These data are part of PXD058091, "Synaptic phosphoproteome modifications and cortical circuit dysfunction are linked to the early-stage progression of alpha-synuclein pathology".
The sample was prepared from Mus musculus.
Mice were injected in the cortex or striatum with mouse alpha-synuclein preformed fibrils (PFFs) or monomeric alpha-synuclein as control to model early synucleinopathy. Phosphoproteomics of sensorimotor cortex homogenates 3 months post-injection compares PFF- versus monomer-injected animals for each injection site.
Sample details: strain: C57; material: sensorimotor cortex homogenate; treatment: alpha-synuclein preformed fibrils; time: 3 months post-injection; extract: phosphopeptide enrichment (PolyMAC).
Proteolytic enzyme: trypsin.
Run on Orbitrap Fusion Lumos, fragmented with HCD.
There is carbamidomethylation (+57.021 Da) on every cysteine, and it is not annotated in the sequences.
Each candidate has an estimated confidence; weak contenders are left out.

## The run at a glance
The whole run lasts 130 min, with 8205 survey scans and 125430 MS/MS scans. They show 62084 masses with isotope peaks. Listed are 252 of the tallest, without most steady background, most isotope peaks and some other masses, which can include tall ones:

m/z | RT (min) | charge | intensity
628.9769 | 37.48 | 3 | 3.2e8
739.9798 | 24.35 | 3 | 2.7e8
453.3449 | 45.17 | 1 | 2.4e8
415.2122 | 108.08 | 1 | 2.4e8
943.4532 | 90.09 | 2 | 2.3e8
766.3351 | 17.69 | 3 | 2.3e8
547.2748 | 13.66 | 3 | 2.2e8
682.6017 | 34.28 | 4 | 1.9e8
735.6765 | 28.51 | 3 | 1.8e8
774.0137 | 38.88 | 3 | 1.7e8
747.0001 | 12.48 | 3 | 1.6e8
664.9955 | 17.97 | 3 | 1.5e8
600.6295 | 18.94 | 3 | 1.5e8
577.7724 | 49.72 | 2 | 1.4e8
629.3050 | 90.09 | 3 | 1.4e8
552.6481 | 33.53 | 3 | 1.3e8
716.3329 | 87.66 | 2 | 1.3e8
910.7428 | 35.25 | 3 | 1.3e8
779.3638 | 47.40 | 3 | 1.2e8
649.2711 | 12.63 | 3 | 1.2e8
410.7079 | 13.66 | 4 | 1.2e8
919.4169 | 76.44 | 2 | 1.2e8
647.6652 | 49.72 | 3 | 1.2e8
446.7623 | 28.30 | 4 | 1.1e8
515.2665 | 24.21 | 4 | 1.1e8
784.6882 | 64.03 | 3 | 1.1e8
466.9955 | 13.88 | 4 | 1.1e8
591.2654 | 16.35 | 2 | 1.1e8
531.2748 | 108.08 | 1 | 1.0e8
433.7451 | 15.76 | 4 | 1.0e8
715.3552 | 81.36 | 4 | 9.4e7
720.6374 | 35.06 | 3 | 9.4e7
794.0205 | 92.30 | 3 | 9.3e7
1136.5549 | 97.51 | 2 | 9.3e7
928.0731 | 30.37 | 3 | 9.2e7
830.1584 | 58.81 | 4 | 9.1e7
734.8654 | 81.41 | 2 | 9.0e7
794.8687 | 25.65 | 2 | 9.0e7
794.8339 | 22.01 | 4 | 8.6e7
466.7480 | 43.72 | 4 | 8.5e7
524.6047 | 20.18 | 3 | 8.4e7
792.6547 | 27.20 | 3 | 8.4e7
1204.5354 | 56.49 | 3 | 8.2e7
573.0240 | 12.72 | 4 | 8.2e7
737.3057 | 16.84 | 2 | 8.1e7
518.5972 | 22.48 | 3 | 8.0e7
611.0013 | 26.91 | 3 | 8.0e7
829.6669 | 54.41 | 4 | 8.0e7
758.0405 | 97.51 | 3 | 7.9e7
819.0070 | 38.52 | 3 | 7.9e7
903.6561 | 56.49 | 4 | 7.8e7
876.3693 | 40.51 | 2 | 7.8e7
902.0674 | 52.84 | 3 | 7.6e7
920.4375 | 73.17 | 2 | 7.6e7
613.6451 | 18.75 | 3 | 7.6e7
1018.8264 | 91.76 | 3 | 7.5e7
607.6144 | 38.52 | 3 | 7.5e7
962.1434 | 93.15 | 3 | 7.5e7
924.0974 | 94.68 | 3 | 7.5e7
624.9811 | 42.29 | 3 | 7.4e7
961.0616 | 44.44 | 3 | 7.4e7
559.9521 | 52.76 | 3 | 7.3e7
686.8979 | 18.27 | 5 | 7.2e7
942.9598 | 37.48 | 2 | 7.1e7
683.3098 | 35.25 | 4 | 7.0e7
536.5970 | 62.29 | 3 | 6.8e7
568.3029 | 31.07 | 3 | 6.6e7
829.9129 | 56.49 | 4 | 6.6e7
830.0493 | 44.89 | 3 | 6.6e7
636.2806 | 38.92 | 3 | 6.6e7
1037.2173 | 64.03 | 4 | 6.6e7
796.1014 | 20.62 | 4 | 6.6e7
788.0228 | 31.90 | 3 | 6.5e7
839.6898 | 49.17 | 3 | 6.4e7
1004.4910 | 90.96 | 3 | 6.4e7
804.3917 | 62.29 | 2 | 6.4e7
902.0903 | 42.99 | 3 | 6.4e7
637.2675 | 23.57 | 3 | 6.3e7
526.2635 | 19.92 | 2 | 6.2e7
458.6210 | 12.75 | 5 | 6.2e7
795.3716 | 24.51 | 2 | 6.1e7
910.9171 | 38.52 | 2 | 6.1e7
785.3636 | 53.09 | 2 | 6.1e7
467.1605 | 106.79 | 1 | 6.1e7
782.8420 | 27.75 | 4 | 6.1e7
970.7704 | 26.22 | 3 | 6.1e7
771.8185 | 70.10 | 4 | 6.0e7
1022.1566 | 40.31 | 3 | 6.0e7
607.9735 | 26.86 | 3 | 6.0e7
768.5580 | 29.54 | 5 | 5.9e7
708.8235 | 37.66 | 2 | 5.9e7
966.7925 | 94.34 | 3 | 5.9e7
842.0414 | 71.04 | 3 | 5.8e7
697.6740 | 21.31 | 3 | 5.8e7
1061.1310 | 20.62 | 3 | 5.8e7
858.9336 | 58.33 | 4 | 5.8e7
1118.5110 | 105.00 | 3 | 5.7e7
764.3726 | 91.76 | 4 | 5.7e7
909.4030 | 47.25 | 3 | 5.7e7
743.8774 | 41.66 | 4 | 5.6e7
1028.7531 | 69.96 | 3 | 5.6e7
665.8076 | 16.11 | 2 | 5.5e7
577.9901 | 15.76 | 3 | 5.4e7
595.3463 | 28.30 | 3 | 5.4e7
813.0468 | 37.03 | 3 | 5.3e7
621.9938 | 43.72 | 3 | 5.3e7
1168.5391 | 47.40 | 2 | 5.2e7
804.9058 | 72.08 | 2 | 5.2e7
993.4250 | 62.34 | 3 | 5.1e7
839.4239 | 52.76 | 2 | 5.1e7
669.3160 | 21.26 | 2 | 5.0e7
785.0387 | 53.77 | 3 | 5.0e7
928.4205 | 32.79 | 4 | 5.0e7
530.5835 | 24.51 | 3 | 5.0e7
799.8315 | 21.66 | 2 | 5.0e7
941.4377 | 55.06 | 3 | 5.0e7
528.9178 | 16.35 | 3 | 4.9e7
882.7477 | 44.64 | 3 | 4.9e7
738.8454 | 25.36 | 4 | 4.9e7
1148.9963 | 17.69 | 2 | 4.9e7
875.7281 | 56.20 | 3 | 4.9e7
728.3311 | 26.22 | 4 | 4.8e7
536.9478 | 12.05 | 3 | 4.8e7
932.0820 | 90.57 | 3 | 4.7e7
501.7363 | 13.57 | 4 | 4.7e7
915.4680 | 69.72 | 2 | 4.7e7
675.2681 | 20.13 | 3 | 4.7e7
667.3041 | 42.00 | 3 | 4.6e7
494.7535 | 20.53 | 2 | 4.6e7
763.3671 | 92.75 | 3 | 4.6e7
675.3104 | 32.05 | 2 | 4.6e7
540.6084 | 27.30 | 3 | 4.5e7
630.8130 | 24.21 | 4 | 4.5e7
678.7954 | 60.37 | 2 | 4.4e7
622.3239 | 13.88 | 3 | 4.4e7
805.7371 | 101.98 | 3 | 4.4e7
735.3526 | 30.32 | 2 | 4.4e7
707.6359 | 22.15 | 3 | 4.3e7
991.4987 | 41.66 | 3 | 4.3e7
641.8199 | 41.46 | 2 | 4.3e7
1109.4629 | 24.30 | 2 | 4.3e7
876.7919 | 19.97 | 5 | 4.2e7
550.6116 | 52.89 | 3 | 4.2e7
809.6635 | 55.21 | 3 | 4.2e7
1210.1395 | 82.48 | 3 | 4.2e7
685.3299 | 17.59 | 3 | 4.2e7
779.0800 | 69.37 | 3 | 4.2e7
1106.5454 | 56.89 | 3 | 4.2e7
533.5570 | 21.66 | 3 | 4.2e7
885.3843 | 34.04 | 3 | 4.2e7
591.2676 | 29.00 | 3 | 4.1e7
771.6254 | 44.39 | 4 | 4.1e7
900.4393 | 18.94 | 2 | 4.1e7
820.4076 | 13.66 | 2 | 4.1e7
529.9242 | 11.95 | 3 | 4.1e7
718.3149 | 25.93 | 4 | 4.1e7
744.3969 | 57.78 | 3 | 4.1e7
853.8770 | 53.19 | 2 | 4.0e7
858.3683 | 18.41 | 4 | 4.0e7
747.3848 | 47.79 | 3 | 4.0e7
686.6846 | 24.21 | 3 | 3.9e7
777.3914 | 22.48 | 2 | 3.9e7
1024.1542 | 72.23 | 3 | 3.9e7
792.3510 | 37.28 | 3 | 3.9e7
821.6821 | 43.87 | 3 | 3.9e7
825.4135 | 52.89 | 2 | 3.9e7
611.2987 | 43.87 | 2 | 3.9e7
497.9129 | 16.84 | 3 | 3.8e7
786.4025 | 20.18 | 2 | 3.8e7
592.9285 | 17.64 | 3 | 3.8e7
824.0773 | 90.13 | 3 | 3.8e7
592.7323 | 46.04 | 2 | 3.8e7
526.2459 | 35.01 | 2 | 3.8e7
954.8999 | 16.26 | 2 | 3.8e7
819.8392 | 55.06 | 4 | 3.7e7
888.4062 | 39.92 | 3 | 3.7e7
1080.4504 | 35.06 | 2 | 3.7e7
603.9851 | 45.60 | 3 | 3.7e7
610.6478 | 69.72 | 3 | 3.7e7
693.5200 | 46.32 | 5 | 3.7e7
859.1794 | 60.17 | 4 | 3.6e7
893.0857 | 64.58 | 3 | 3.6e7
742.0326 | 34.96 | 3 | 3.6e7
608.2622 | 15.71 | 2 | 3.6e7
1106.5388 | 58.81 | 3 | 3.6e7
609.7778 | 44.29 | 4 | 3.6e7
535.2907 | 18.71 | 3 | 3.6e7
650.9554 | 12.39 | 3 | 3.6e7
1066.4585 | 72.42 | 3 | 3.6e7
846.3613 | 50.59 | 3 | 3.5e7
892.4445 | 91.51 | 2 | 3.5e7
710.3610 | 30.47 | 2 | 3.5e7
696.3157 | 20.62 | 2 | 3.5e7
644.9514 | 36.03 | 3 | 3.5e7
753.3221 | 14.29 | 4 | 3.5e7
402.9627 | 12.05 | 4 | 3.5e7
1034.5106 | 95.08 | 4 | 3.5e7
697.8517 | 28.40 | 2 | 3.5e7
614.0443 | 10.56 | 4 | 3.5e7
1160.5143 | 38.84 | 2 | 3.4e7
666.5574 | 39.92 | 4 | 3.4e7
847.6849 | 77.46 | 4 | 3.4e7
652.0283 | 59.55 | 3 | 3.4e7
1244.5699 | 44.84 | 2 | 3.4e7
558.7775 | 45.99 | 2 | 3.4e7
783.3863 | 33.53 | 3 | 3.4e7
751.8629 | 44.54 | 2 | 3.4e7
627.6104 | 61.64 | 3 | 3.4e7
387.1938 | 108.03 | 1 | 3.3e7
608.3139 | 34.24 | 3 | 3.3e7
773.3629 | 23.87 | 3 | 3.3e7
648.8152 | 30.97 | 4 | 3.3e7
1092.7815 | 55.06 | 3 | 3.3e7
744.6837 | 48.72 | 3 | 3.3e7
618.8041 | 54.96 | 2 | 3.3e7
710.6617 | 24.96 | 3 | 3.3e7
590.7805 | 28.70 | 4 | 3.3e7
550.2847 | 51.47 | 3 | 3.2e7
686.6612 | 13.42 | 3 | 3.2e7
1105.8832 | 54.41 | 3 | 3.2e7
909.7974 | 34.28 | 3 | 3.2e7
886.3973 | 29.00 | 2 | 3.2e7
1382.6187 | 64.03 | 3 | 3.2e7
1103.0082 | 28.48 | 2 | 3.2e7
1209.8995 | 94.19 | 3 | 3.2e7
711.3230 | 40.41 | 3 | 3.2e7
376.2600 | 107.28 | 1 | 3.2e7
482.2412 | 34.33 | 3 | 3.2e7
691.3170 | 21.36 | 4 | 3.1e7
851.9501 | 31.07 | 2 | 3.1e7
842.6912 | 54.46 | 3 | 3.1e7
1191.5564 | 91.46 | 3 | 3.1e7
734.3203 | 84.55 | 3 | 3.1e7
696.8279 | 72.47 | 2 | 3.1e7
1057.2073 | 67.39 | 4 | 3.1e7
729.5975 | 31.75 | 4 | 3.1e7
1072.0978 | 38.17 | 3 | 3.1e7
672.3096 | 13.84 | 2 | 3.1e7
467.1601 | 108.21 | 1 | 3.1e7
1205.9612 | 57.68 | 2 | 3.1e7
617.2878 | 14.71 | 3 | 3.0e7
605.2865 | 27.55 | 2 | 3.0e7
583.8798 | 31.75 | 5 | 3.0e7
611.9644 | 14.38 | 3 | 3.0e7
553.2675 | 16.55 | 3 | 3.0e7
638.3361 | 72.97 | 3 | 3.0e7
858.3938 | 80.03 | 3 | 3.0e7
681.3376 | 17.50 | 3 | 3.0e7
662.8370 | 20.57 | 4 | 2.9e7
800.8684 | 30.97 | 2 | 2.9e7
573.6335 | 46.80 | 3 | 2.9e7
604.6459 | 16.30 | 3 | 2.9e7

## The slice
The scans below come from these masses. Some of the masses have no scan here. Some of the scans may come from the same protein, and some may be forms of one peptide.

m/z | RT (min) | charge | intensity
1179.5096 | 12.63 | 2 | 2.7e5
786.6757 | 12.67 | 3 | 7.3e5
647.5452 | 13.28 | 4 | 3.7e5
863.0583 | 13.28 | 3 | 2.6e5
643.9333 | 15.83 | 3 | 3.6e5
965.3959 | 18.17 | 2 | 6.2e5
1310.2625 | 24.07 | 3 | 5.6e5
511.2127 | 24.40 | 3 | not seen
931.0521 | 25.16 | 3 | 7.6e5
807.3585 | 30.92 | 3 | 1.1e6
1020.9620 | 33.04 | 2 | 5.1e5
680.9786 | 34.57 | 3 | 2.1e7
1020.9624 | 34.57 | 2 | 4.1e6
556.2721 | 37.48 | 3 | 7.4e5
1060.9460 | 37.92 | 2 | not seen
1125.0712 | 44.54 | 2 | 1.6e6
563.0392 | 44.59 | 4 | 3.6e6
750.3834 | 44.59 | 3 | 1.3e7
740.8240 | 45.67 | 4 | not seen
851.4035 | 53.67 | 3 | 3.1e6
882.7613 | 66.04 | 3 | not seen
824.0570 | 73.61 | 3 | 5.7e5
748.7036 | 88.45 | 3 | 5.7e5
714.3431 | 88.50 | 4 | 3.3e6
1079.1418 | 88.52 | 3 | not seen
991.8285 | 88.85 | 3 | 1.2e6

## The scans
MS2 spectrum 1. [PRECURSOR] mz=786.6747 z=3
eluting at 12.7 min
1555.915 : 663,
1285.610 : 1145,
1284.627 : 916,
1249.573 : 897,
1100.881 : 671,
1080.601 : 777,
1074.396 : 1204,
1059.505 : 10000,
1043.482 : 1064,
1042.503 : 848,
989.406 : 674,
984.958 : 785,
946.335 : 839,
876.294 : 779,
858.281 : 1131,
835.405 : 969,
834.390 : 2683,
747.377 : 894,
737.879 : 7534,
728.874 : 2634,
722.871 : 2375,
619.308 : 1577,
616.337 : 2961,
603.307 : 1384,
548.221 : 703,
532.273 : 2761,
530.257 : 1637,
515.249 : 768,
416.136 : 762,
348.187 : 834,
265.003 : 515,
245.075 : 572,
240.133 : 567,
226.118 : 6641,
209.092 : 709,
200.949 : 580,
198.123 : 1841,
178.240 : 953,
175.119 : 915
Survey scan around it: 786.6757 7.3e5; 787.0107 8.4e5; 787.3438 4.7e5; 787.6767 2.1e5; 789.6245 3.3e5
Candidate peptides:
  DGGGENTDEAQPQPQSQSPSSNK	90%
Protein: Serine/threonine-protein phosphatase 2A 56 kDa regulatory subunit (Ppp2r5d, Q7TNL5)
Peak annotations:
348.187	y3
416.136	b5
515.249	y5-NH3
530.257	y10++
532.273	y5
619.308	y6
834.390	y8
858.281	b9-NH3
946.335	b10
1059.505	y10
1074.396	b11
1284.627	y12

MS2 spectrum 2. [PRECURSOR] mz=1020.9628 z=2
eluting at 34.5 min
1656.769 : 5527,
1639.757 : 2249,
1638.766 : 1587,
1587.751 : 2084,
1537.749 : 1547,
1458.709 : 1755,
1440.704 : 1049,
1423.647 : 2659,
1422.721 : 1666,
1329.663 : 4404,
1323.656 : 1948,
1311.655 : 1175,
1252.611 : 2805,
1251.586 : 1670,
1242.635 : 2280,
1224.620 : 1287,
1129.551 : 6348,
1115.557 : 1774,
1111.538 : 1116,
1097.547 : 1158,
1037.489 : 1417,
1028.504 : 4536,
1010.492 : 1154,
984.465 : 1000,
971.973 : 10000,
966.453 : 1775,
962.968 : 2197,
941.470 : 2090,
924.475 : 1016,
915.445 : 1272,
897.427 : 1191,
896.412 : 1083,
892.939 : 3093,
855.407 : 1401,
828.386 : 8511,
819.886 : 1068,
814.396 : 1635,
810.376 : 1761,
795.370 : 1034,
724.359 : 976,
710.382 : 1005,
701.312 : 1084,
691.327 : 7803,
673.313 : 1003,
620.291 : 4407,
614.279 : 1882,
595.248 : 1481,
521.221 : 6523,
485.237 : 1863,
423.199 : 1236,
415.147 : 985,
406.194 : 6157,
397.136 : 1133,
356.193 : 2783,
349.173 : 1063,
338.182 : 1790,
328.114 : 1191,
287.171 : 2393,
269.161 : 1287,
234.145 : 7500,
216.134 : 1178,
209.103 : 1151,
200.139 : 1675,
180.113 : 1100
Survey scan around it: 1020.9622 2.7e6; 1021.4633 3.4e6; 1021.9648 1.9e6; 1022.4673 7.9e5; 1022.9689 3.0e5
Candidate peptides:
  SAKS(ph)EESLTSLHAVDGDSK	99%
Protein: Rho GTPase-activating protein 32 (Arhgap32, Q811P8)
Peak annotations:
200.139	internal AK
209.103	internal HA
216.134	y2-H2O
234.145	y2
269.161	b3-H2O
287.171	b3
338.182	internal SLH
349.173	y3
356.193	b4-H3PO4
406.194	y4
423.199	internal HAVD
485.237	b5-H3PO4
521.221	y5
614.279	b6-H3PO4
620.291	y6
673.313	y7-H2O
691.327	y7
701.312	b7-H3PO4
810.376	y8-H2O
814.396	b8-H3PO4
828.386	y8
855.407	b17-H3PO4++
892.939	y17-H3PO4++
915.445	b9-H3PO4
941.470	y9
971.973	precursor-H3PO4++
1010.492	y10-H2O
1028.504	y10
1111.538	y11-H2O
1115.557	b11-H3PO4
1129.551	y11
1224.620	y12-H2O
1242.635	y12
1252.611	b12-H3PO4
1311.655	y13-H2O
1323.656	b13-H3PO4
1329.663	y13
1422.721	b14-H3PO4
1440.704	y14-H2O
1458.709	y14
1537.749	b15-H3PO4
1587.751	y15
1656.769	y16-H3PO4

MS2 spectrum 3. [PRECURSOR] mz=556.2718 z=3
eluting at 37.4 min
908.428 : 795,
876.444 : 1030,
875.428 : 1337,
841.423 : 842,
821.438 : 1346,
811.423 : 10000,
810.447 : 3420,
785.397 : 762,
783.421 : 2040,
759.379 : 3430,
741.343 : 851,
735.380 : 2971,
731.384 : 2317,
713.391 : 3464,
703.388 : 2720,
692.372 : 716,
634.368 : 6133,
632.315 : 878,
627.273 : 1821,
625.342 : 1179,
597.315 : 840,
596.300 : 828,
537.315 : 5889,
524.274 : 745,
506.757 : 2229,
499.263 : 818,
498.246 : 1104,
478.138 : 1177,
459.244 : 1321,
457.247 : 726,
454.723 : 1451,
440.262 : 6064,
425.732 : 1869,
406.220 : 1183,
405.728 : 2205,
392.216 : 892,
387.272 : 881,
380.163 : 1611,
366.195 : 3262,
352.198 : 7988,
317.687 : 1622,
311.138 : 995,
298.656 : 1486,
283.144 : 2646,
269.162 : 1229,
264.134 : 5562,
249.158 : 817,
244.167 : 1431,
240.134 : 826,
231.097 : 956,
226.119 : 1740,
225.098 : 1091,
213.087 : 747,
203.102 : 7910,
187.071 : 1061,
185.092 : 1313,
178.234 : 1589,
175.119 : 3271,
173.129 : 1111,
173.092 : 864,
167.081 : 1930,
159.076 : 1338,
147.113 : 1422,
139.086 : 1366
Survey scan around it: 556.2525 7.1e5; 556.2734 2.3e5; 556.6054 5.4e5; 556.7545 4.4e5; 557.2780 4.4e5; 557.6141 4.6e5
Candidate peptides:
  VGGREPYPGS(ph)AEVIR	99%
Protein: Neurexin-1 (Nrxn1, Q9CS84)
Peak annotations:
139.086	b2-H2O
175.119	y1
387.272	y3
405.728	y8-H3PO4++
499.263	b5
713.391	y7-H3PO4
731.384	a7
735.380	y14-H3PO4++
759.379	b7
810.447	y8-H3PO4
908.428	y8

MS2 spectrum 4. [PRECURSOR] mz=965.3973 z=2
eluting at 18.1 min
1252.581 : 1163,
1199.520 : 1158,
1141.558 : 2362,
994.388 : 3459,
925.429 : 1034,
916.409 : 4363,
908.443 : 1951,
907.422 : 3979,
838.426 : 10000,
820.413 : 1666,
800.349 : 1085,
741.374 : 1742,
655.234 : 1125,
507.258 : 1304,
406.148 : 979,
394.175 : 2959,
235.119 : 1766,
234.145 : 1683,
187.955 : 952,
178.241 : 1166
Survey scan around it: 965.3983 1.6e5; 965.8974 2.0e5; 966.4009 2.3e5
Candidate peptides:
  GTEDGSGSPHS(ph)PPHLCSK	80%
  GTEDGSGS(ph)PHSPPHLCSK	5%
Protein: Serine/threonine-protein kinase WNK1 (Wnk1, P83741)
Peak annotations, taking the likeliest candidate:
234.145	y2
235.119	internal PH
394.175	y3
507.258	y4
741.374	y6
820.413	y7-H2O
838.426	y7
916.409	precursor-H3PO4++
994.388	b11-H3PO4
1141.558	y10-H3PO4

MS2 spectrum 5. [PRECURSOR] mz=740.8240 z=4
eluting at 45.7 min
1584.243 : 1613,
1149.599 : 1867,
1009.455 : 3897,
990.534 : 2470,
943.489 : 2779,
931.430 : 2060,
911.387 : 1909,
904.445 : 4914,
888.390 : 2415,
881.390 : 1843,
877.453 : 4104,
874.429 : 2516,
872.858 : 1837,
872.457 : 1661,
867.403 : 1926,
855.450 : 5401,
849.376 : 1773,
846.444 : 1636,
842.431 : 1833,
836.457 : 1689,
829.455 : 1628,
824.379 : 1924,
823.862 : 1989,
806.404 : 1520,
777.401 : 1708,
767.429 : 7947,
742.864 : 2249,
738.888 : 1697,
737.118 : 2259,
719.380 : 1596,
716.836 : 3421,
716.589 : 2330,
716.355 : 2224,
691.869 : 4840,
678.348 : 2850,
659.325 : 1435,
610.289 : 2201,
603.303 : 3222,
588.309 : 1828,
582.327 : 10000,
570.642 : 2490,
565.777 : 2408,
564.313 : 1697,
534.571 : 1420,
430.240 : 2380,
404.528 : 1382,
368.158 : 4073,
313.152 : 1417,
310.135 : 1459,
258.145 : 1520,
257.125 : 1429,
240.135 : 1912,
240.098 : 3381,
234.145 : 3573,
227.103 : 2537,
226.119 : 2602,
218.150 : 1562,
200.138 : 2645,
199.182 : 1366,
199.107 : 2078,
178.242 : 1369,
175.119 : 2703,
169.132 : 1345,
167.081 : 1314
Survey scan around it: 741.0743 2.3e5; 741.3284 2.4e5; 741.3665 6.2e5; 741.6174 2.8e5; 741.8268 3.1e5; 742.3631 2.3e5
Candidate peptides:
  KESLS(ph)ESRDLDGS(ph)YDQLTGHPPGPSK	15%
  KES(ph)LSESRDLDGS(ph)YDQLTGHPPGPSK	15%
  KESLSES(ph)RDLDGS(ph)YDQLTGHPPGPSK	10%
  KES(ph)LS(ph)ESRDLDGSYDQLTGHPPGPSK	10%
  something unlisted	50%
Protein: Kv channel-interacting protein 2 (Kcnip2, Q3YAB3), if the peptide is right
Peak annotations, taking the likeliest candidate:
234.145	y2
240.135	b2-H2O
258.145	b2
564.313	y6-H2O
582.327	y6
719.380	y7
872.858	b15-H3PO4++
877.453	y9
990.534	y10

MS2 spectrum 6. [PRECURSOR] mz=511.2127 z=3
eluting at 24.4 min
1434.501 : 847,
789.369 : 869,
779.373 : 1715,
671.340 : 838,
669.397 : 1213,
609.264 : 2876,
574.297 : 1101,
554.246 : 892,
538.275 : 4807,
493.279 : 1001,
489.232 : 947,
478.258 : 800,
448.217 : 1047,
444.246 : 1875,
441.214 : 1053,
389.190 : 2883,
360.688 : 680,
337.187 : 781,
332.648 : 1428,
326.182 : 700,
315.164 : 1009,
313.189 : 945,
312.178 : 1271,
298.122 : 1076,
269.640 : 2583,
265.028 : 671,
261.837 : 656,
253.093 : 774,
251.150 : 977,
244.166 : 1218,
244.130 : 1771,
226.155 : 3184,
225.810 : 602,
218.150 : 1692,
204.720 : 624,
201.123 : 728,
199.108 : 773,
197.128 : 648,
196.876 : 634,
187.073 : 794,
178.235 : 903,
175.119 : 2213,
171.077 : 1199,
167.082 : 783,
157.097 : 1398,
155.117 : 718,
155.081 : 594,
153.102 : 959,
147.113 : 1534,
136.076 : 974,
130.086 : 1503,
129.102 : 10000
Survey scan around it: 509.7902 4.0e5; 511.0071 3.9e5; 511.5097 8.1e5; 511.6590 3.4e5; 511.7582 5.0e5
Candidate peptides:
  LHDMGCS(ph)LPEHR	99%
Protein: Rho GTPase-activating protein 32 (Arhgap32, Q811P8)
Peak annotations:
175.119	y1
251.150	b2
269.640	y4++
312.178	y2
326.182	y5++
360.688	y6-H3PO4++
441.214	y3
538.275	y4
554.246	b5

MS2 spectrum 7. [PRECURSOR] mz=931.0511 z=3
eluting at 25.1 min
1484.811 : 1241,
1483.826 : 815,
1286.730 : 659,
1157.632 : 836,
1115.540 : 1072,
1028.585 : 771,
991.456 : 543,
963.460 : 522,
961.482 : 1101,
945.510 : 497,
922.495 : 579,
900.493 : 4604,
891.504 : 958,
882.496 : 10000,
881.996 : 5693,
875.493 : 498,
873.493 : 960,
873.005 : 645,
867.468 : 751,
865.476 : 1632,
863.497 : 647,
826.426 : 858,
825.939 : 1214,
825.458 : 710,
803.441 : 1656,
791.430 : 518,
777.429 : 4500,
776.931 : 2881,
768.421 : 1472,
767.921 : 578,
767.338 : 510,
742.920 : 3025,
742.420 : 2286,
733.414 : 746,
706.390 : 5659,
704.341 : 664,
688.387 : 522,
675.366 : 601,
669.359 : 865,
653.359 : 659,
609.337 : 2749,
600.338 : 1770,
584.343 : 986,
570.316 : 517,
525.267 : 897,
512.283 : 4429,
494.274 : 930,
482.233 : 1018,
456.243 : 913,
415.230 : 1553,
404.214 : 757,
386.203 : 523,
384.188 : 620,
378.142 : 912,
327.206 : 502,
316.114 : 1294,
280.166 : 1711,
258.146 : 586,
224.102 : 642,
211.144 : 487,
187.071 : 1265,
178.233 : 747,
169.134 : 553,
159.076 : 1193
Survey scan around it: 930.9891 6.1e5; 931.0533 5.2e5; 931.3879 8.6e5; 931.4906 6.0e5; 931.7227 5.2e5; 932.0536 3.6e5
Candidate peptides:
  DAEAGGSQSQTPGSTASS(ph)EPVS(ph)PVQEK	25%
  DAEAGGSQSQTPGSTAS(ph)SEPVS(ph)PVQEK	20%
  DAEAGGSQSQT(ph)PGSTASSEPVS(ph)PVQEK	20%
  DAEAGGSQSQTPGST(ph)ASSEPVS(ph)PVQEK	5%
  something unlisted	30%
Protein: Rho GTPase-activating protein 32 (Arhgap32, Q811P8), if the peptide is right
Peak annotations, taking the likeliest candidate:
159.076	a2
187.071	b2
258.146	y2-H2O
316.114	b3
386.203	y3-H2O
404.214	y3
482.233	y8++
600.338	y5
669.359	y6-H3PO4
767.338	y6
768.421	y7-H3PO4
865.476	y8-H3PO4
963.460	y8

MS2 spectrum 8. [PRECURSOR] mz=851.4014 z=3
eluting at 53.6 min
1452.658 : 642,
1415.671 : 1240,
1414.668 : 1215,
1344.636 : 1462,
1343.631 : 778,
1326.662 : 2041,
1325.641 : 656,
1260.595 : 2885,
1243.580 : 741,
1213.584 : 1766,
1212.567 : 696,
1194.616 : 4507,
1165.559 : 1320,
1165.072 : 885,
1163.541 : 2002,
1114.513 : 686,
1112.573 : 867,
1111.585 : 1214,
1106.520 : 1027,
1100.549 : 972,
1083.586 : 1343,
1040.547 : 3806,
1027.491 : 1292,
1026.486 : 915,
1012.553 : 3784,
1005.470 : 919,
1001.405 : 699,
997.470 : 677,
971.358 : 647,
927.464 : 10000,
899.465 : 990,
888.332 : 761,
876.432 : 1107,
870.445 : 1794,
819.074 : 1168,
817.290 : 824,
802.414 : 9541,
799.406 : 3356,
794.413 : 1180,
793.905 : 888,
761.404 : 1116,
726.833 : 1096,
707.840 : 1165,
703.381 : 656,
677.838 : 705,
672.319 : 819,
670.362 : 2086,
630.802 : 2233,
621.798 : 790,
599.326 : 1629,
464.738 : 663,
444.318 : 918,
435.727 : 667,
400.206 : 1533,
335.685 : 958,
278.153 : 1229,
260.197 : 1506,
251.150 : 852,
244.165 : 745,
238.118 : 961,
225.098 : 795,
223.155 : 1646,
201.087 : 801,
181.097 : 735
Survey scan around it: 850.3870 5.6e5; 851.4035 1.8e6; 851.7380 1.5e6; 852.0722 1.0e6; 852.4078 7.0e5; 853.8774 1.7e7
Candidate peptides:
  RAAAASAAEAGIAT(ph)PGTEDSDDALLK	99%
Protein: 26S proteasome non-ATPase regulatory subunit 4 (Psmd4, O35226)
Peak annotations:
201.087	internal AE
260.197	y2
335.685	b8++
400.206	b9++
435.727	b10++
444.318	y4
599.326	b7
621.798	y12-H2O++
630.802	y12++
670.362	b8
672.319	y13-H3PO4++
707.840	y14-H3PO4++
761.404	y7
799.406	b9
870.445	b10
876.432	y8
899.465	a11
927.464	b11
1005.470	y9
1012.553	a12
1040.547	b12
1083.586	a13
1106.520	y10
1111.585	b13
1163.541	y11
1194.616	b14-H3PO4
1243.580	y12-NH3
1260.595	y12
1343.631	y13-H3PO4
1414.668	y14-H3PO4
1415.671	y14-H3PO4 M+1

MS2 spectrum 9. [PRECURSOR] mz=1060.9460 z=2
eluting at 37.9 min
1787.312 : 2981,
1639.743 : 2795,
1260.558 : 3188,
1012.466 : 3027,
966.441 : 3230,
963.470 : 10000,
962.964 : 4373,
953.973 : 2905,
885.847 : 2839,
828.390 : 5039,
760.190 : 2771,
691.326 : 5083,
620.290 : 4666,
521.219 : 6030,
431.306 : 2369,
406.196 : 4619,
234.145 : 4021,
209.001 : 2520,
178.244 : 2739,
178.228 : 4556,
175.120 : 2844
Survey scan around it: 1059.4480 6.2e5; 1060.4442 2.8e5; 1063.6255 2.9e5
Candidate peptides:
  SAKS(ph)EESLT(ph)SLHAVDGDSK	10%
  SAKS(ph)EES(ph)LTSLHAVDGDSK	10%
  S(ph)AKSEES(ph)LTSLHAVDGDSK	10%
  S(ph)AKSEESLT(ph)SLHAVDGDSK	10%
  something unlisted	60%
Protein: Rho GTPase-activating protein 32 (Arhgap32, Q811P8), if the peptide is right
Peak annotations, taking the likeliest candidate:
234.145	y2
406.196	y4
521.219	y5
620.290	y6
691.326	y7
828.390	y8

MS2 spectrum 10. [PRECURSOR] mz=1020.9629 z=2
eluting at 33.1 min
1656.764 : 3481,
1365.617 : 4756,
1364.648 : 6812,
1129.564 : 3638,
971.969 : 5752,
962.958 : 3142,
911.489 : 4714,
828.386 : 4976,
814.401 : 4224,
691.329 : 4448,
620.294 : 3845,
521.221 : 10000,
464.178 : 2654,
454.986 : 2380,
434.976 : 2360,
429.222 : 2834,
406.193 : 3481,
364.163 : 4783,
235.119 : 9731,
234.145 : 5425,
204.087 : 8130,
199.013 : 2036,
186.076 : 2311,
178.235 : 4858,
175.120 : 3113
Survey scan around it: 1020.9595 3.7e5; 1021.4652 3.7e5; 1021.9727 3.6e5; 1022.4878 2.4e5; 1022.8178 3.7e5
Same precursor as scan 2. The peaks in common include that scan's y2, y4, y5, y6, y7, y8 and y11.
Candidate peptides:
  SAKS(ph)EESLTSLHAVDGDSK	50%
  SAKSEES(ph)LTSLHAVDGDSK	20%
  S(ph)AKSEESLTSLHAVDGDSK	15%
  something unlisted	15%
Protein: Rho GTPase-activating protein 32 (Arhgap32, Q811P8), if the peptide is right
Peak annotations, taking the likeliest candidate:
234.145	y2
406.193	y4
521.221	y5
620.294	y6
691.329	y7
814.401	b8-H3PO4
828.386	y8
971.969	precursor-H3PO4++
1129.564	y11
1656.764	y16-H3PO4

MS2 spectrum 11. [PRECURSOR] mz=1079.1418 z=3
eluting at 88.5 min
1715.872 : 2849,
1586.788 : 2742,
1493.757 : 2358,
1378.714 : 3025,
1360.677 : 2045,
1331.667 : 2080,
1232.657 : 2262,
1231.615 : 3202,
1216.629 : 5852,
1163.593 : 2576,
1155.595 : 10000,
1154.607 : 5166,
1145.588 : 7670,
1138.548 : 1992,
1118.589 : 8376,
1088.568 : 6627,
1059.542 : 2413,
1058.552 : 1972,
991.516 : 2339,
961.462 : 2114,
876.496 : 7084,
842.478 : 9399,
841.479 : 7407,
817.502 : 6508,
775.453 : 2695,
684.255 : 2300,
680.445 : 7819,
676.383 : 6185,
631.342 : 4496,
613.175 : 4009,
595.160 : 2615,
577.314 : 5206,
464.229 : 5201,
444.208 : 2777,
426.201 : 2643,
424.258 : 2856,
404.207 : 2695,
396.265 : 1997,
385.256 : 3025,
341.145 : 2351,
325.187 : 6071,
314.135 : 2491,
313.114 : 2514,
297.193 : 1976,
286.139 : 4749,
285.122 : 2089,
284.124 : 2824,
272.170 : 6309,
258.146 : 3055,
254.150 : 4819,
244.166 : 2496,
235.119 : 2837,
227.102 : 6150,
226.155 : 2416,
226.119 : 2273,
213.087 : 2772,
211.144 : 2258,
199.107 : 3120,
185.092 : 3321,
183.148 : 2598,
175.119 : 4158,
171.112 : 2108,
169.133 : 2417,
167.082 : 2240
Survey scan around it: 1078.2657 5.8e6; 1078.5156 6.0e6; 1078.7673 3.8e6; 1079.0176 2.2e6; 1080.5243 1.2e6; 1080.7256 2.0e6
Candidate peptides:
  QDS(ph)DSDVVDVEDTEQDFIGEDHPVVIPR	50%
  QDSDS(ph)DVVDVEDTEQDFIGEDHPVVIPR	30%
  QDSDSDVVDVEDT(ph)EQDFIGEDHPVVIPR	10%
Protein: Calmodulin-regulated spectrin-associated protein 1 (Camsap1, A2AHC3)
Peak annotations, taking the likeliest candidate:
175.119	y1
272.170	y2
313.114	b3-H3PO4
385.256	y3
680.445	y6
817.502	y7
1118.589	y10
1493.757	y13

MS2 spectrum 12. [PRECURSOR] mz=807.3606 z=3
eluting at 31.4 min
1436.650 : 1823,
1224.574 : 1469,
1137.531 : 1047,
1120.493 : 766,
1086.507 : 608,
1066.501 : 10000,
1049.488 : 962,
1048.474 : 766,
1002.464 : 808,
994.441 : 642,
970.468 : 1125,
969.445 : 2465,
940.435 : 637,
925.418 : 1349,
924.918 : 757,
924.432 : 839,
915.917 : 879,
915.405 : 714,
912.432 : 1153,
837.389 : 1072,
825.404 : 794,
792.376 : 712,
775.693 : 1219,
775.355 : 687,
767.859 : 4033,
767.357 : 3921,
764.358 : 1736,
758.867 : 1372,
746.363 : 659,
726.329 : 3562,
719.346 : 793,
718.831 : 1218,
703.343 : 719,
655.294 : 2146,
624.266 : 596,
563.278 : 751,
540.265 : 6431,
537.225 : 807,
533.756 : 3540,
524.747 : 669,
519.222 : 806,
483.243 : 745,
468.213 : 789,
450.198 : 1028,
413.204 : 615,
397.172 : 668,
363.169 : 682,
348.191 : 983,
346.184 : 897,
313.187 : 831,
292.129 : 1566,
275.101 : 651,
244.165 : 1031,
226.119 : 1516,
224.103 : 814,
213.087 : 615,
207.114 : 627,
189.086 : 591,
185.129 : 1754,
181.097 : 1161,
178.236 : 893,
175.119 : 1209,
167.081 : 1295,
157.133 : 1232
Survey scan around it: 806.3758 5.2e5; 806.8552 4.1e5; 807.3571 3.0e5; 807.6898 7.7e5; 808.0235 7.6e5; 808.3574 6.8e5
Candidate peptides:
  IAYQSSAS(ph)PPDSAPGSVANGHGGGR	35%
  IAYQSSASPPDS(ph)APGSVANGHGGGR	15%
  IAYQSSASPPDSAPGS(ph)VANGHGGGR	15%
  IAYQSS(ph)ASPPDSAPGSVANGHGGGR	15%
  something unlisted	20%
Protein: Ubiquitin-associated protein 2 (Ubap2, Q91VX2)
Peak annotations, taking the likeliest candidate:
157.133	a2
175.119	y1
185.129	b2
346.184	y4
348.191	b3
363.169	y8++
483.243	y5
524.747	y12-NH3++
540.265	y6
563.278	b5
703.343	b7-H2O

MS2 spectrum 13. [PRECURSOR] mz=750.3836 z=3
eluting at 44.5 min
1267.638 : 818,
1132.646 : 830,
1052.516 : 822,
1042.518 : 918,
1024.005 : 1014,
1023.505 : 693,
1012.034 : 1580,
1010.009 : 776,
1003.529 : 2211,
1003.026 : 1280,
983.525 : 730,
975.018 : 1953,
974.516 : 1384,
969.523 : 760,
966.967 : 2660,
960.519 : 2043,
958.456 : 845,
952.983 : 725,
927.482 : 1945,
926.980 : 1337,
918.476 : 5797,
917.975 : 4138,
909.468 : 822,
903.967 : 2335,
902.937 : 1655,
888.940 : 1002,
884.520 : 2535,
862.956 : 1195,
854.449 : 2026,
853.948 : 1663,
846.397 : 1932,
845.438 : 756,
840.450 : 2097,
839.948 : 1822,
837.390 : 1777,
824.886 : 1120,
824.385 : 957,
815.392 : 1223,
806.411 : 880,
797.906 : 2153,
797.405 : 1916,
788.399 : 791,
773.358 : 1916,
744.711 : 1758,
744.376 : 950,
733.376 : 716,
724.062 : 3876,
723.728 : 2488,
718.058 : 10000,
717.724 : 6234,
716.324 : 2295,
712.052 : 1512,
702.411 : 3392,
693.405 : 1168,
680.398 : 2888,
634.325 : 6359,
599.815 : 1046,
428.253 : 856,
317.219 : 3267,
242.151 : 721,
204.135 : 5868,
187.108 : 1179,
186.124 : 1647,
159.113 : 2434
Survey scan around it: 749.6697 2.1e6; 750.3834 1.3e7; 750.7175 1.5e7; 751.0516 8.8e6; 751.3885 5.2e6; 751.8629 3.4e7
Candidate peptides:
  SVEERDVINRS(ph)PTQLQLGK	99%
Protein: Rho GTPase-activating protein 32 (Arhgap32, Q811P8)
Peak annotations:
159.113	y3++
186.124	y2-H2O
187.108	b2
204.135	y2
242.151	internal QL
317.219	y3
428.253	y4-NH3
599.815	b10++
634.325	b11-H3PO4++
716.324	b6
717.724	precursor-H3PO4+++
718.058	precursor-H3PO4+++ M+1
733.376	b13-H3PO4++
744.376	precursor-H2O+++
744.711	precursor-NH3+++
773.358	b13-H2O++
797.405	b14-H3PO4++
797.906	b14-H3PO4++ M+1
815.392	b7
837.390	b14-H2O++
846.397	b14++
853.948	b15-H3PO4++
854.449	b15-H3PO4++ M+1
884.520	y8
902.937	b15++
917.975	b16-H3PO4++
918.476	b16-H3PO4++ M+1
958.456	b16-NH3++
966.967	b16++
974.516	b17-H3PO4++
975.018	b17-H3PO4++ M+1
1003.026	b18-H3PO4++
1003.529	b18-H3PO4++ M+1
1023.505	b17++
1024.005	b17++ M+1
1042.518	b9
1267.638	b11-H3PO4

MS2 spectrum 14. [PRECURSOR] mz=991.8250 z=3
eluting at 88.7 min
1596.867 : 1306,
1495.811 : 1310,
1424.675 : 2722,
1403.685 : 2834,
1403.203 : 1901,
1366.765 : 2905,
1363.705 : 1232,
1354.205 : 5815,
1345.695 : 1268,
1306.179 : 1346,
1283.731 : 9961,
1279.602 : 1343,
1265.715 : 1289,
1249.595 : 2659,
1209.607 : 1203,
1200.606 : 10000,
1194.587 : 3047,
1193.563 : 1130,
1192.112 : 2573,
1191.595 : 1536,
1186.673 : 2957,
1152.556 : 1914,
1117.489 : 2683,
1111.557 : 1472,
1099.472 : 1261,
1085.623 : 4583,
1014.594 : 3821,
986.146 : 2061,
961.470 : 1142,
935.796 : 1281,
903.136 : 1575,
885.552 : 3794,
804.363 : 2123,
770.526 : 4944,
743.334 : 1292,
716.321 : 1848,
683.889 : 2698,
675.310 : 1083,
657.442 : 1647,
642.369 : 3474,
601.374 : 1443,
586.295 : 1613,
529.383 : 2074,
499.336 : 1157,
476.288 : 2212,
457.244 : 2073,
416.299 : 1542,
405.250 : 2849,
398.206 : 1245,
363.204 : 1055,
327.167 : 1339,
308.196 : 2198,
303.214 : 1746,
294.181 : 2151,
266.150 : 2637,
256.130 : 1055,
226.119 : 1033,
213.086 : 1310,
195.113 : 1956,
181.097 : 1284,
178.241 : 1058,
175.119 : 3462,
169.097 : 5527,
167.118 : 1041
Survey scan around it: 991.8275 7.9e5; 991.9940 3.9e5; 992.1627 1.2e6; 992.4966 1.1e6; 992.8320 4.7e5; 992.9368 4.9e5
Candidate peptides:
  APPPLPPVYSMETET(ph)PTAEDIQLLKR	90%
Protein: Serine/threonine-protein phosphatase 2A 56 kDa regulatory subunit (Ppp2r5d, Q7TNL5)
Peak annotations:
167.118	internal PP-CO
169.097	b2
175.119	y1
195.113	internal PP
266.150	b3
294.181	internal PPV
303.214	y2
308.196	internal PPL
363.204	b4
405.250	internal PPPL
416.299	y3
457.244	internal PPVY
476.288	b5
529.383	y4
601.374	internal PPLPPV
642.369	y11++
657.442	y5
683.889	y12-H3PO4++
770.526	y6
885.552	y7
935.796	y24+++
986.146	precursor-NH3+++
1014.594	y8
1085.623	y9
1152.556	y19++
1186.673	y10
1200.606	y21-H3PO4++
1249.595	y21++
1265.715	y11-H2O
1283.731	y11
1354.205	y24-H3PO4++
1366.765	y12-H3PO4
1403.203	y24++
1495.811	y13-H3PO4
1596.867	y14-H3PO4

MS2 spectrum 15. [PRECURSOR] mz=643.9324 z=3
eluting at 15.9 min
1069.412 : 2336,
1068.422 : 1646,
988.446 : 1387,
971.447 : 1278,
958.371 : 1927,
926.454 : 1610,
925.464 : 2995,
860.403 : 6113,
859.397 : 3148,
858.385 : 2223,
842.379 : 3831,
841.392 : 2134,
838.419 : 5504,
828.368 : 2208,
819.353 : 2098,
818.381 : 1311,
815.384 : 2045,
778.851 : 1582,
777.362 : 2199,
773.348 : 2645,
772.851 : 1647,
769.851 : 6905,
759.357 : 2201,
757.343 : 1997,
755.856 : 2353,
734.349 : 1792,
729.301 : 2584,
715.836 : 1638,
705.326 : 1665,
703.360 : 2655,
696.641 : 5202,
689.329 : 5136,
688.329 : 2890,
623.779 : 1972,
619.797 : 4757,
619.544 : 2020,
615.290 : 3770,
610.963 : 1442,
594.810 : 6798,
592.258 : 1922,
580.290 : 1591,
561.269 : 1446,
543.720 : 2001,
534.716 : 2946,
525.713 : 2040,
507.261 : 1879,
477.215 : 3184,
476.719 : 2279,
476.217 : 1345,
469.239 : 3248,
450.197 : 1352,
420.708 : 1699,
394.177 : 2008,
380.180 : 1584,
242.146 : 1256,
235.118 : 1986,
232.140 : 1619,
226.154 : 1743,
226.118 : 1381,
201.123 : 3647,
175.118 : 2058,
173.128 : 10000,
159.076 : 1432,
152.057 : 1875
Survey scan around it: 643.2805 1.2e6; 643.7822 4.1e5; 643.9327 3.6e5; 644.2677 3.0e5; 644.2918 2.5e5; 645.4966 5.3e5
Candidate peptides:
  GTEDGSGS(ph)PHSPPHLCSK	70%
  GTEDGS(ph)GSPHSPPHLCSK	15%
Protein: Serine/threonine-protein kinase WNK1 (Wnk1, P83741)
Peak annotations, taking the likeliest candidate:
159.076	b2
394.177	y3
507.261	y4
580.290	y10++
772.851	y15-H3PO4++
773.348	y15-H3PO4++ M+1
838.419	y7
925.464	y8

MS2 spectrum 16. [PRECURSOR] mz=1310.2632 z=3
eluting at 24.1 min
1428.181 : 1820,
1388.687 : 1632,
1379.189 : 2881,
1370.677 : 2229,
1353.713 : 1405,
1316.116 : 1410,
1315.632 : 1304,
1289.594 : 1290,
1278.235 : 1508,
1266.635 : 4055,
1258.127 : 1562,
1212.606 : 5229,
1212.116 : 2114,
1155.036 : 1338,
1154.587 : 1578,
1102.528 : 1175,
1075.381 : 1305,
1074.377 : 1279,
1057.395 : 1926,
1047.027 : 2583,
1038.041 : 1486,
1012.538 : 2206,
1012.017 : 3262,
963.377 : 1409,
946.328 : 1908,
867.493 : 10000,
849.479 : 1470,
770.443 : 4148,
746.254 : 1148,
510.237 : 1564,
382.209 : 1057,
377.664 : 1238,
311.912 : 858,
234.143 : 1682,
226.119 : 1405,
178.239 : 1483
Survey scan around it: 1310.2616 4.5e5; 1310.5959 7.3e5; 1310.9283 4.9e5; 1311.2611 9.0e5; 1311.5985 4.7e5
Relative to scan 1, this peptide measures about 1570.77 Da heavier. Recurring here: that scan's b10 and b11. Moved by the same mass, divided by the ion's charge: that scan's y10++ to 1315.632 (y24++ here).
Candidate peptides:
  DGGGENTDEAQPQPQSQS(ph)PSSNKRPSNSTPPPTQLSK	60%
  DGGGENTDEAQPQPQS(ph)QSPSSNKRPSNSTPPPTQLSK	15%
  something unlisted	25%
Protein: Serine/threonine-protein phosphatase 2A 56 kDa regulatory subunit (Ppp2r5d, Q7TNL5), if the peptide is right
Peak annotations, taking the likeliest candidate:
226.119	internal QP
234.143	y2
746.254	b8
770.443	y7
849.479	y8-H2O
867.493	y8
946.328	b10
1012.017	y19++
1074.377	b11
1075.381	b11 M+1
1266.635	y24-H3PO4++
1315.632	y24++
1353.713	y13
1370.677	y25-H2O++
1379.189	y26-H3PO4++
1428.181	y26++

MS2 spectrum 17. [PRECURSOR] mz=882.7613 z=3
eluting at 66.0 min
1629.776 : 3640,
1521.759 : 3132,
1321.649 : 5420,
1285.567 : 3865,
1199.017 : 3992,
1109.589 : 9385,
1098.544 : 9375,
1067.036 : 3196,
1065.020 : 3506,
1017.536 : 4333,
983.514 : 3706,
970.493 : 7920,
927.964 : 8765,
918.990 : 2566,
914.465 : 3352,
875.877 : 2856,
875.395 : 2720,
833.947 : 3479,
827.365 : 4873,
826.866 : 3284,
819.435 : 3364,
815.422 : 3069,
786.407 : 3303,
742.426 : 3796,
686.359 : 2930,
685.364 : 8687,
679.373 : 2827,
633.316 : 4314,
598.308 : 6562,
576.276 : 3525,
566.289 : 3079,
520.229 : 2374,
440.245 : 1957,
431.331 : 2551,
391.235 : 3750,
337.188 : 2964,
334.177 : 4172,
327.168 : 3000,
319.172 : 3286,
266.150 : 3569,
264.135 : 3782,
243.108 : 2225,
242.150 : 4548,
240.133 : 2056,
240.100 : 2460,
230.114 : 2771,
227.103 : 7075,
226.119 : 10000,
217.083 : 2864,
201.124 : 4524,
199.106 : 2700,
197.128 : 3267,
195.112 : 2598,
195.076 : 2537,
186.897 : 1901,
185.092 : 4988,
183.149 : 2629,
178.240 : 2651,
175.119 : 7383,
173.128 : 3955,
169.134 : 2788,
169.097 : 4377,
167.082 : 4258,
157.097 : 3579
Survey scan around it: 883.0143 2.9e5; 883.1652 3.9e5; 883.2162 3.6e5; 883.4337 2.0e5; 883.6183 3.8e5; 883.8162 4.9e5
Candidate peptides:
  GGGASSPAPVVFTVGS(ph)PPSGATPPQSTR	85%
  something unlisted	15%
Protein: Serine/threonine-protein kinase ULK1 (Ulk1, O70405)
Peak annotations:
175.119	y1
230.114	internal GAT
243.108	b4
266.150	internal PAP
327.168	internal GATP
334.177	y6-H2O++
598.308	y12++
685.364	y6
786.407	y7
875.395	y17-NH3++
914.465	y9
1067.036	y21++
1098.544	y11
1321.649	y14-H3PO4
1521.759	y16-H3PO4

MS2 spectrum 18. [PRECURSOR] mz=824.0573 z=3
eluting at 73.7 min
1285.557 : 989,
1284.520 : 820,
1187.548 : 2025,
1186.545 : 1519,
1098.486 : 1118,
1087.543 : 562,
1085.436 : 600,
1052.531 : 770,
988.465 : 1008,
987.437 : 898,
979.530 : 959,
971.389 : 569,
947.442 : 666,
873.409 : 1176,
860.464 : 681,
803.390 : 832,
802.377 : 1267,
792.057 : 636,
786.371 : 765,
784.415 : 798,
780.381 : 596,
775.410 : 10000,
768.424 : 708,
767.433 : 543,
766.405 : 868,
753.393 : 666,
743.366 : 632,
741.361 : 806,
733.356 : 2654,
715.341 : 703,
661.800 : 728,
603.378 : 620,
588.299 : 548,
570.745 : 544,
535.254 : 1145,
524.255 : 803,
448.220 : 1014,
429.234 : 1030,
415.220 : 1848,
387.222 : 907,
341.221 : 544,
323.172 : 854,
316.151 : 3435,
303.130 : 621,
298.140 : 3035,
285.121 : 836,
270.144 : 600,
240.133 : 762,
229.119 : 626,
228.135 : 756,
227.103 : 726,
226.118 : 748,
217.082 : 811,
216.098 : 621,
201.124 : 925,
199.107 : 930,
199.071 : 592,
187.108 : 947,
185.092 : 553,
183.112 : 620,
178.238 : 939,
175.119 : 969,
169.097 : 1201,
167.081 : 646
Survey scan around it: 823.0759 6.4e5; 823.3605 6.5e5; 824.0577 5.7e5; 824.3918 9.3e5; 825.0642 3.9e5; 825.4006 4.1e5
Candidate peptides:
  VSEVIGTVSNTVAQNAS(ph)PTSWDK	99%
Protein: Rho GTPase-activating protein 32 (Arhgap32, Q811P8)
Peak annotations:
169.097	b2-H2O
187.108	b2
216.098	y3-NH3++
285.121	internal SNT-H2O
298.140	b3-H2O
303.130	internal SNT
316.151	b3
387.222	a4
415.220	b4
429.234	internal SEVI
448.220	y3
535.254	y4
715.341	y6-H2O
733.356	y6
767.433	b8-H2O
802.377	y7-H3PO4
873.409	y8-H3PO4
971.389	y8
1085.436	y9
1186.545	y11-H3PO4
1187.548	y11-H3PO4 M+1
1284.520	y11

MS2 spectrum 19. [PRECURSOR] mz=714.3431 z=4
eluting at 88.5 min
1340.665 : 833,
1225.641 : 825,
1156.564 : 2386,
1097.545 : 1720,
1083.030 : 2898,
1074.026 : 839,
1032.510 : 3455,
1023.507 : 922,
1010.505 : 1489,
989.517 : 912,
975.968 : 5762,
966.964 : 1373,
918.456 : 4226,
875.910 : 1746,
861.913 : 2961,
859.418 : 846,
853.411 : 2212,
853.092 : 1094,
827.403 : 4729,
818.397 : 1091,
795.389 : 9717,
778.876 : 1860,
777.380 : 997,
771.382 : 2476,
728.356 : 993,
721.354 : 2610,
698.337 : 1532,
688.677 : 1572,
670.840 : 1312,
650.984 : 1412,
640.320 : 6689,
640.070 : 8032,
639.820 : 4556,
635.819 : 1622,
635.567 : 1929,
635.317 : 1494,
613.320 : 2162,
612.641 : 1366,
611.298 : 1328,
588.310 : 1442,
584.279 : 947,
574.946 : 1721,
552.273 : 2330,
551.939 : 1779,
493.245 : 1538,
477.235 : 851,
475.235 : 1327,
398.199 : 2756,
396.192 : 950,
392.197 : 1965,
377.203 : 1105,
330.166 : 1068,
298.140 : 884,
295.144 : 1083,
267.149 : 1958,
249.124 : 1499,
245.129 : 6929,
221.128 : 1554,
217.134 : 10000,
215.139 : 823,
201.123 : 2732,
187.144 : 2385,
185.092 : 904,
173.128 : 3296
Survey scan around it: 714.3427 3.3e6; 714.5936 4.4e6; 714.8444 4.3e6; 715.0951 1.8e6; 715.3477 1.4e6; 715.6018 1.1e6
Candidate peptides:
  LSPFFTLDLS(ph)PTDDKSSKPSSFTEK	99%
Protein: Rho GTPase-activating protein 32 (Arhgap32, Q811P8)
Peak annotations:
173.128	a2
185.092	internal SP
187.144	internal TL-CO
201.123	b2
215.139	internal TL
217.134	internal PF-CO
221.128	internal FT-CO
245.129	internal PF
249.124	internal FT
267.149	internal FF-CO
295.144	internal FF
330.166	internal TLD
377.203	y3
392.197	internal PFF
396.192	internal FFT
398.199	y7++
477.235	internal FTLD
493.245	internal PFFT
551.939	y15+++
552.273	y15+++ M+1
611.298	y5
613.320	y11++
670.840	y12++
698.337	y6
721.354	internal PFFTLD
728.356	y13++
777.380	y7-H2O
778.876	y14++
795.389	y7
818.397	y15-H2O++
827.403	y15++
861.913	y16-H3PO4++
918.456	y17-H3PO4++
975.968	y18-H3PO4++
1010.505	y9
1032.510	y19-H3PO4++
1083.030	y20-H3PO4++
1097.545	y10
1156.564	y21-H3PO4++
1225.641	y11
1340.665	y12

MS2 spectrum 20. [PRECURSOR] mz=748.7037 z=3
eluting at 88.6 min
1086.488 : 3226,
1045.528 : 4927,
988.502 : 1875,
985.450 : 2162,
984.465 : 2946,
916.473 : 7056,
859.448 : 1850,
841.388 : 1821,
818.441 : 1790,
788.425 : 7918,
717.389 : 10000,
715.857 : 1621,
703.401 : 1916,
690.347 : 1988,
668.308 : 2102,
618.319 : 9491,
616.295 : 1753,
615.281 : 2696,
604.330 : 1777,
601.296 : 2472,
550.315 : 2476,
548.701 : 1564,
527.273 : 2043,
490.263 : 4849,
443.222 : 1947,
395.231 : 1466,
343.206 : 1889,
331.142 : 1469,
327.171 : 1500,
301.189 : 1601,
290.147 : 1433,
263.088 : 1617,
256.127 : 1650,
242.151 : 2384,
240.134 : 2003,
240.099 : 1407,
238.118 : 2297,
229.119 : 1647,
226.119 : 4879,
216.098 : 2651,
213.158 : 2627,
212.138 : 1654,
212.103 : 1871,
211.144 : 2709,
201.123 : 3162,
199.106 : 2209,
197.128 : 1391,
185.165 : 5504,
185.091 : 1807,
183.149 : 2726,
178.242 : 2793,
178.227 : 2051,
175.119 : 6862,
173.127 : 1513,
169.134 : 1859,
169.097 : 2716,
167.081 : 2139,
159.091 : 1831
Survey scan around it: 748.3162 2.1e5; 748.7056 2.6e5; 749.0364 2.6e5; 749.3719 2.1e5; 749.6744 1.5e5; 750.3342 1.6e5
Candidate peptides:
  VLTNFKS(ph)SEIEQAVQSLDR	45%
  VLT(ph)NFKSSEIEQAVQSLDR	30%
  VLTNFKSS(ph)EIEQAVQSLDR	20%
Protein: Actin-related protein 2/3 complex subunit 5-like protein (Arpc5l, Q9D898)
Peak annotations, taking the likeliest candidate:
173.127	internal SL-CO
175.119	y1
185.165	a2
201.123	internal SL
213.158	b2
216.098	internal TN
229.119	internal LD
290.147	y2
343.206	b6-H2O++
490.263	y4
601.296	y5-NH3
618.319	y5
717.389	y6
788.425	y7
916.473	y8
988.502	b9-H3PO4
1045.528	y9
1086.488	b9

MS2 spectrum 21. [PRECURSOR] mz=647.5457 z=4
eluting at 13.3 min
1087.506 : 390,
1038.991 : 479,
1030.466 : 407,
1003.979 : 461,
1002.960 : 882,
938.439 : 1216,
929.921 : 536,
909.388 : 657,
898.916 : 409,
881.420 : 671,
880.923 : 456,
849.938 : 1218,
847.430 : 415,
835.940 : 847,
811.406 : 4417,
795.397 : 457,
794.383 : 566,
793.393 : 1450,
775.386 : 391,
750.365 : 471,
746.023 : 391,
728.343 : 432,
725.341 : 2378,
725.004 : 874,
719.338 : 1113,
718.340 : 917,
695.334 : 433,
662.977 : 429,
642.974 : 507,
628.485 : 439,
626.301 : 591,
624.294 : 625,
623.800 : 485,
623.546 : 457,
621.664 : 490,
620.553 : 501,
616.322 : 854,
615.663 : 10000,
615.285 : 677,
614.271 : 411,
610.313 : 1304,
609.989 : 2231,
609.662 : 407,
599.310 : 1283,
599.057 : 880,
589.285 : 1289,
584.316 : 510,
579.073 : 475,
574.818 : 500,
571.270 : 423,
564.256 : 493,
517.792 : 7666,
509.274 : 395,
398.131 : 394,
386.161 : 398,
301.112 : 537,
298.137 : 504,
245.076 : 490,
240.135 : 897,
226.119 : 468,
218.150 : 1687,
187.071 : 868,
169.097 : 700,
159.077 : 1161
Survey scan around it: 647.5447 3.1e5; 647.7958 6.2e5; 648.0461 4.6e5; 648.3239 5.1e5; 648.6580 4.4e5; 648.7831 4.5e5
Candidate peptides:
  DANNPAEN(deam)GDAKTDQAQKAEGAGDAK	85%
  something unlisted	15%
Protein: Non-histone chromosomal protein HMG-17 (Hmgn2, P09602)
Peak annotations:
159.077	a2
187.071	b2
218.150	y2
301.112	b3
398.131	b4-NH3
695.334	y14++
718.340	y8
725.004	y22+++
880.923	y18++
881.420	y18++ M+1
929.921	y19-NH3++
938.439	y19++
1002.960	y20++

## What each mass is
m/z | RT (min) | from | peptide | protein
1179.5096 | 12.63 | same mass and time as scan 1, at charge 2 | DGGGENTDEAQPQPQSQSPSSNK | Ppp2r5d
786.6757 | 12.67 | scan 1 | DGGGENTDEAQPQPQSQSPSSNK | Ppp2r5d
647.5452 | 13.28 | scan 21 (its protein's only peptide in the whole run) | DANNPAEN(deam)GDAKTDQAQKAEGAGDAK | Hmgn2 (rests on one peptide)
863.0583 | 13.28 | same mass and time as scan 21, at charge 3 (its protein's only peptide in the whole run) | DANNPAEN(deam)GDAKTDQAQKAEGAGDAK | Hmgn2 (rests on one peptide)
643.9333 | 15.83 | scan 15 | GTEDGSGS(ph)PHSPPHLCSK (site uncertain) | Wnk1
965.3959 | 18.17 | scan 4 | GTEDGSGSPHS(ph)PPHLCSK (site uncertain) | Wnk1
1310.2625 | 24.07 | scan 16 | DGGGENTDEAQPQPQSQS(ph)PSSNKRPSNSTPPPTQLSK (uncertain) | Ppp2r5d, if the peptide is right
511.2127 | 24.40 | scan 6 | LHDMGCS(ph)LPEHR | Arhgap32
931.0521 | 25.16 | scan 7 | DAEAGGSQSQTPGSTASS(ph)EPVS(ph)PVQEK (only a guess) | Arhgap32, if the peptide is right
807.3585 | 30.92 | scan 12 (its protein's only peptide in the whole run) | IAYQSSAS(ph)PPDSAPGSVANGHGGGR (site uncertain) | Ubap2 (rests on one peptide)
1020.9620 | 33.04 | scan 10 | SAKS(ph)EESLTSLHAVDGDSK (uncertain) | Arhgap32, if the peptide is right
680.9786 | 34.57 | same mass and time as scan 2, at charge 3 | SAKS(ph)EESLTSLHAVDGDSK | Arhgap32
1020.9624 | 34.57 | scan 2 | SAKS(ph)EESLTSLHAVDGDSK | Arhgap32
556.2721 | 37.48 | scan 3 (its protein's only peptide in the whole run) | VGGREPYPGS(ph)AEVIR | Nrxn1 (rests on one peptide)
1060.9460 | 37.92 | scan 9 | SAKS(ph)EESLT(ph)SLHAVDGDSK (only a guess) | Arhgap32, if the peptide is right
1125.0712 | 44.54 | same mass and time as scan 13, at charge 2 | SVEERDVINRS(ph)PTQLQLGK | Arhgap32
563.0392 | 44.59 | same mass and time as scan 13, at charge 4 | SVEERDVINRS(ph)PTQLQLGK | Arhgap32
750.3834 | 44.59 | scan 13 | SVEERDVINRS(ph)PTQLQLGK | Arhgap32
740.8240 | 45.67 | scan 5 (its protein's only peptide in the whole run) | KESLS(ph)ESRDLDGS(ph)YDQLTGHPPGPSK (only a guess) | Kcnip2, if the peptide is right (rests on one peptide)
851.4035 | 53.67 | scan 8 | RAAAASAAEAGIAT(ph)PGTEDSDDALLK | Psmd4
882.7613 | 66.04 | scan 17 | GGGASSPAPVVFTVGS(ph)PPSGATPPQSTR | Ulk1
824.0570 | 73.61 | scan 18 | VSEVIGTVSNTVAQNAS(ph)PTSWDK | Arhgap32
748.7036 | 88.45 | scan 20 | VLTNFKS(ph)SEIEQAVQSLDR (site uncertain) | Arpc5l
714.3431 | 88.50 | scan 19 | LSPFFTLDLS(ph)PTDDKSSKPSSFTEK | Arhgap32
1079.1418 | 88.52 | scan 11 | QDS(ph)DSDVVDVEDTEQDFIGEDHPVVIPR (site uncertain) | Camsap1
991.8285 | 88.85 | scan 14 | APPPLPPVYSMETET(ph)PTAEDIQLLKR | Ppp2r5d

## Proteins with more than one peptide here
- Scans 1 and 14: 2 peptides of Serine/threonine-protein phosphatase 2A 56 kDa regulatory subunit (Ppp2r5d, Q7TNL5). These scans cover residues 28-50 and 517-542 of its 595 residues. Scan 16 may belong here too.
- Scans 2, 6, 13, 18 and 19: 5 peptides of Rho GTPase-activating protein 32 (Arhgap32, Q811P8). These scans cover residues 703-721, 862-886, 919-960 and 1870-1881 of its 2089 residues. Scans 7, 9 and 10 may belong here too.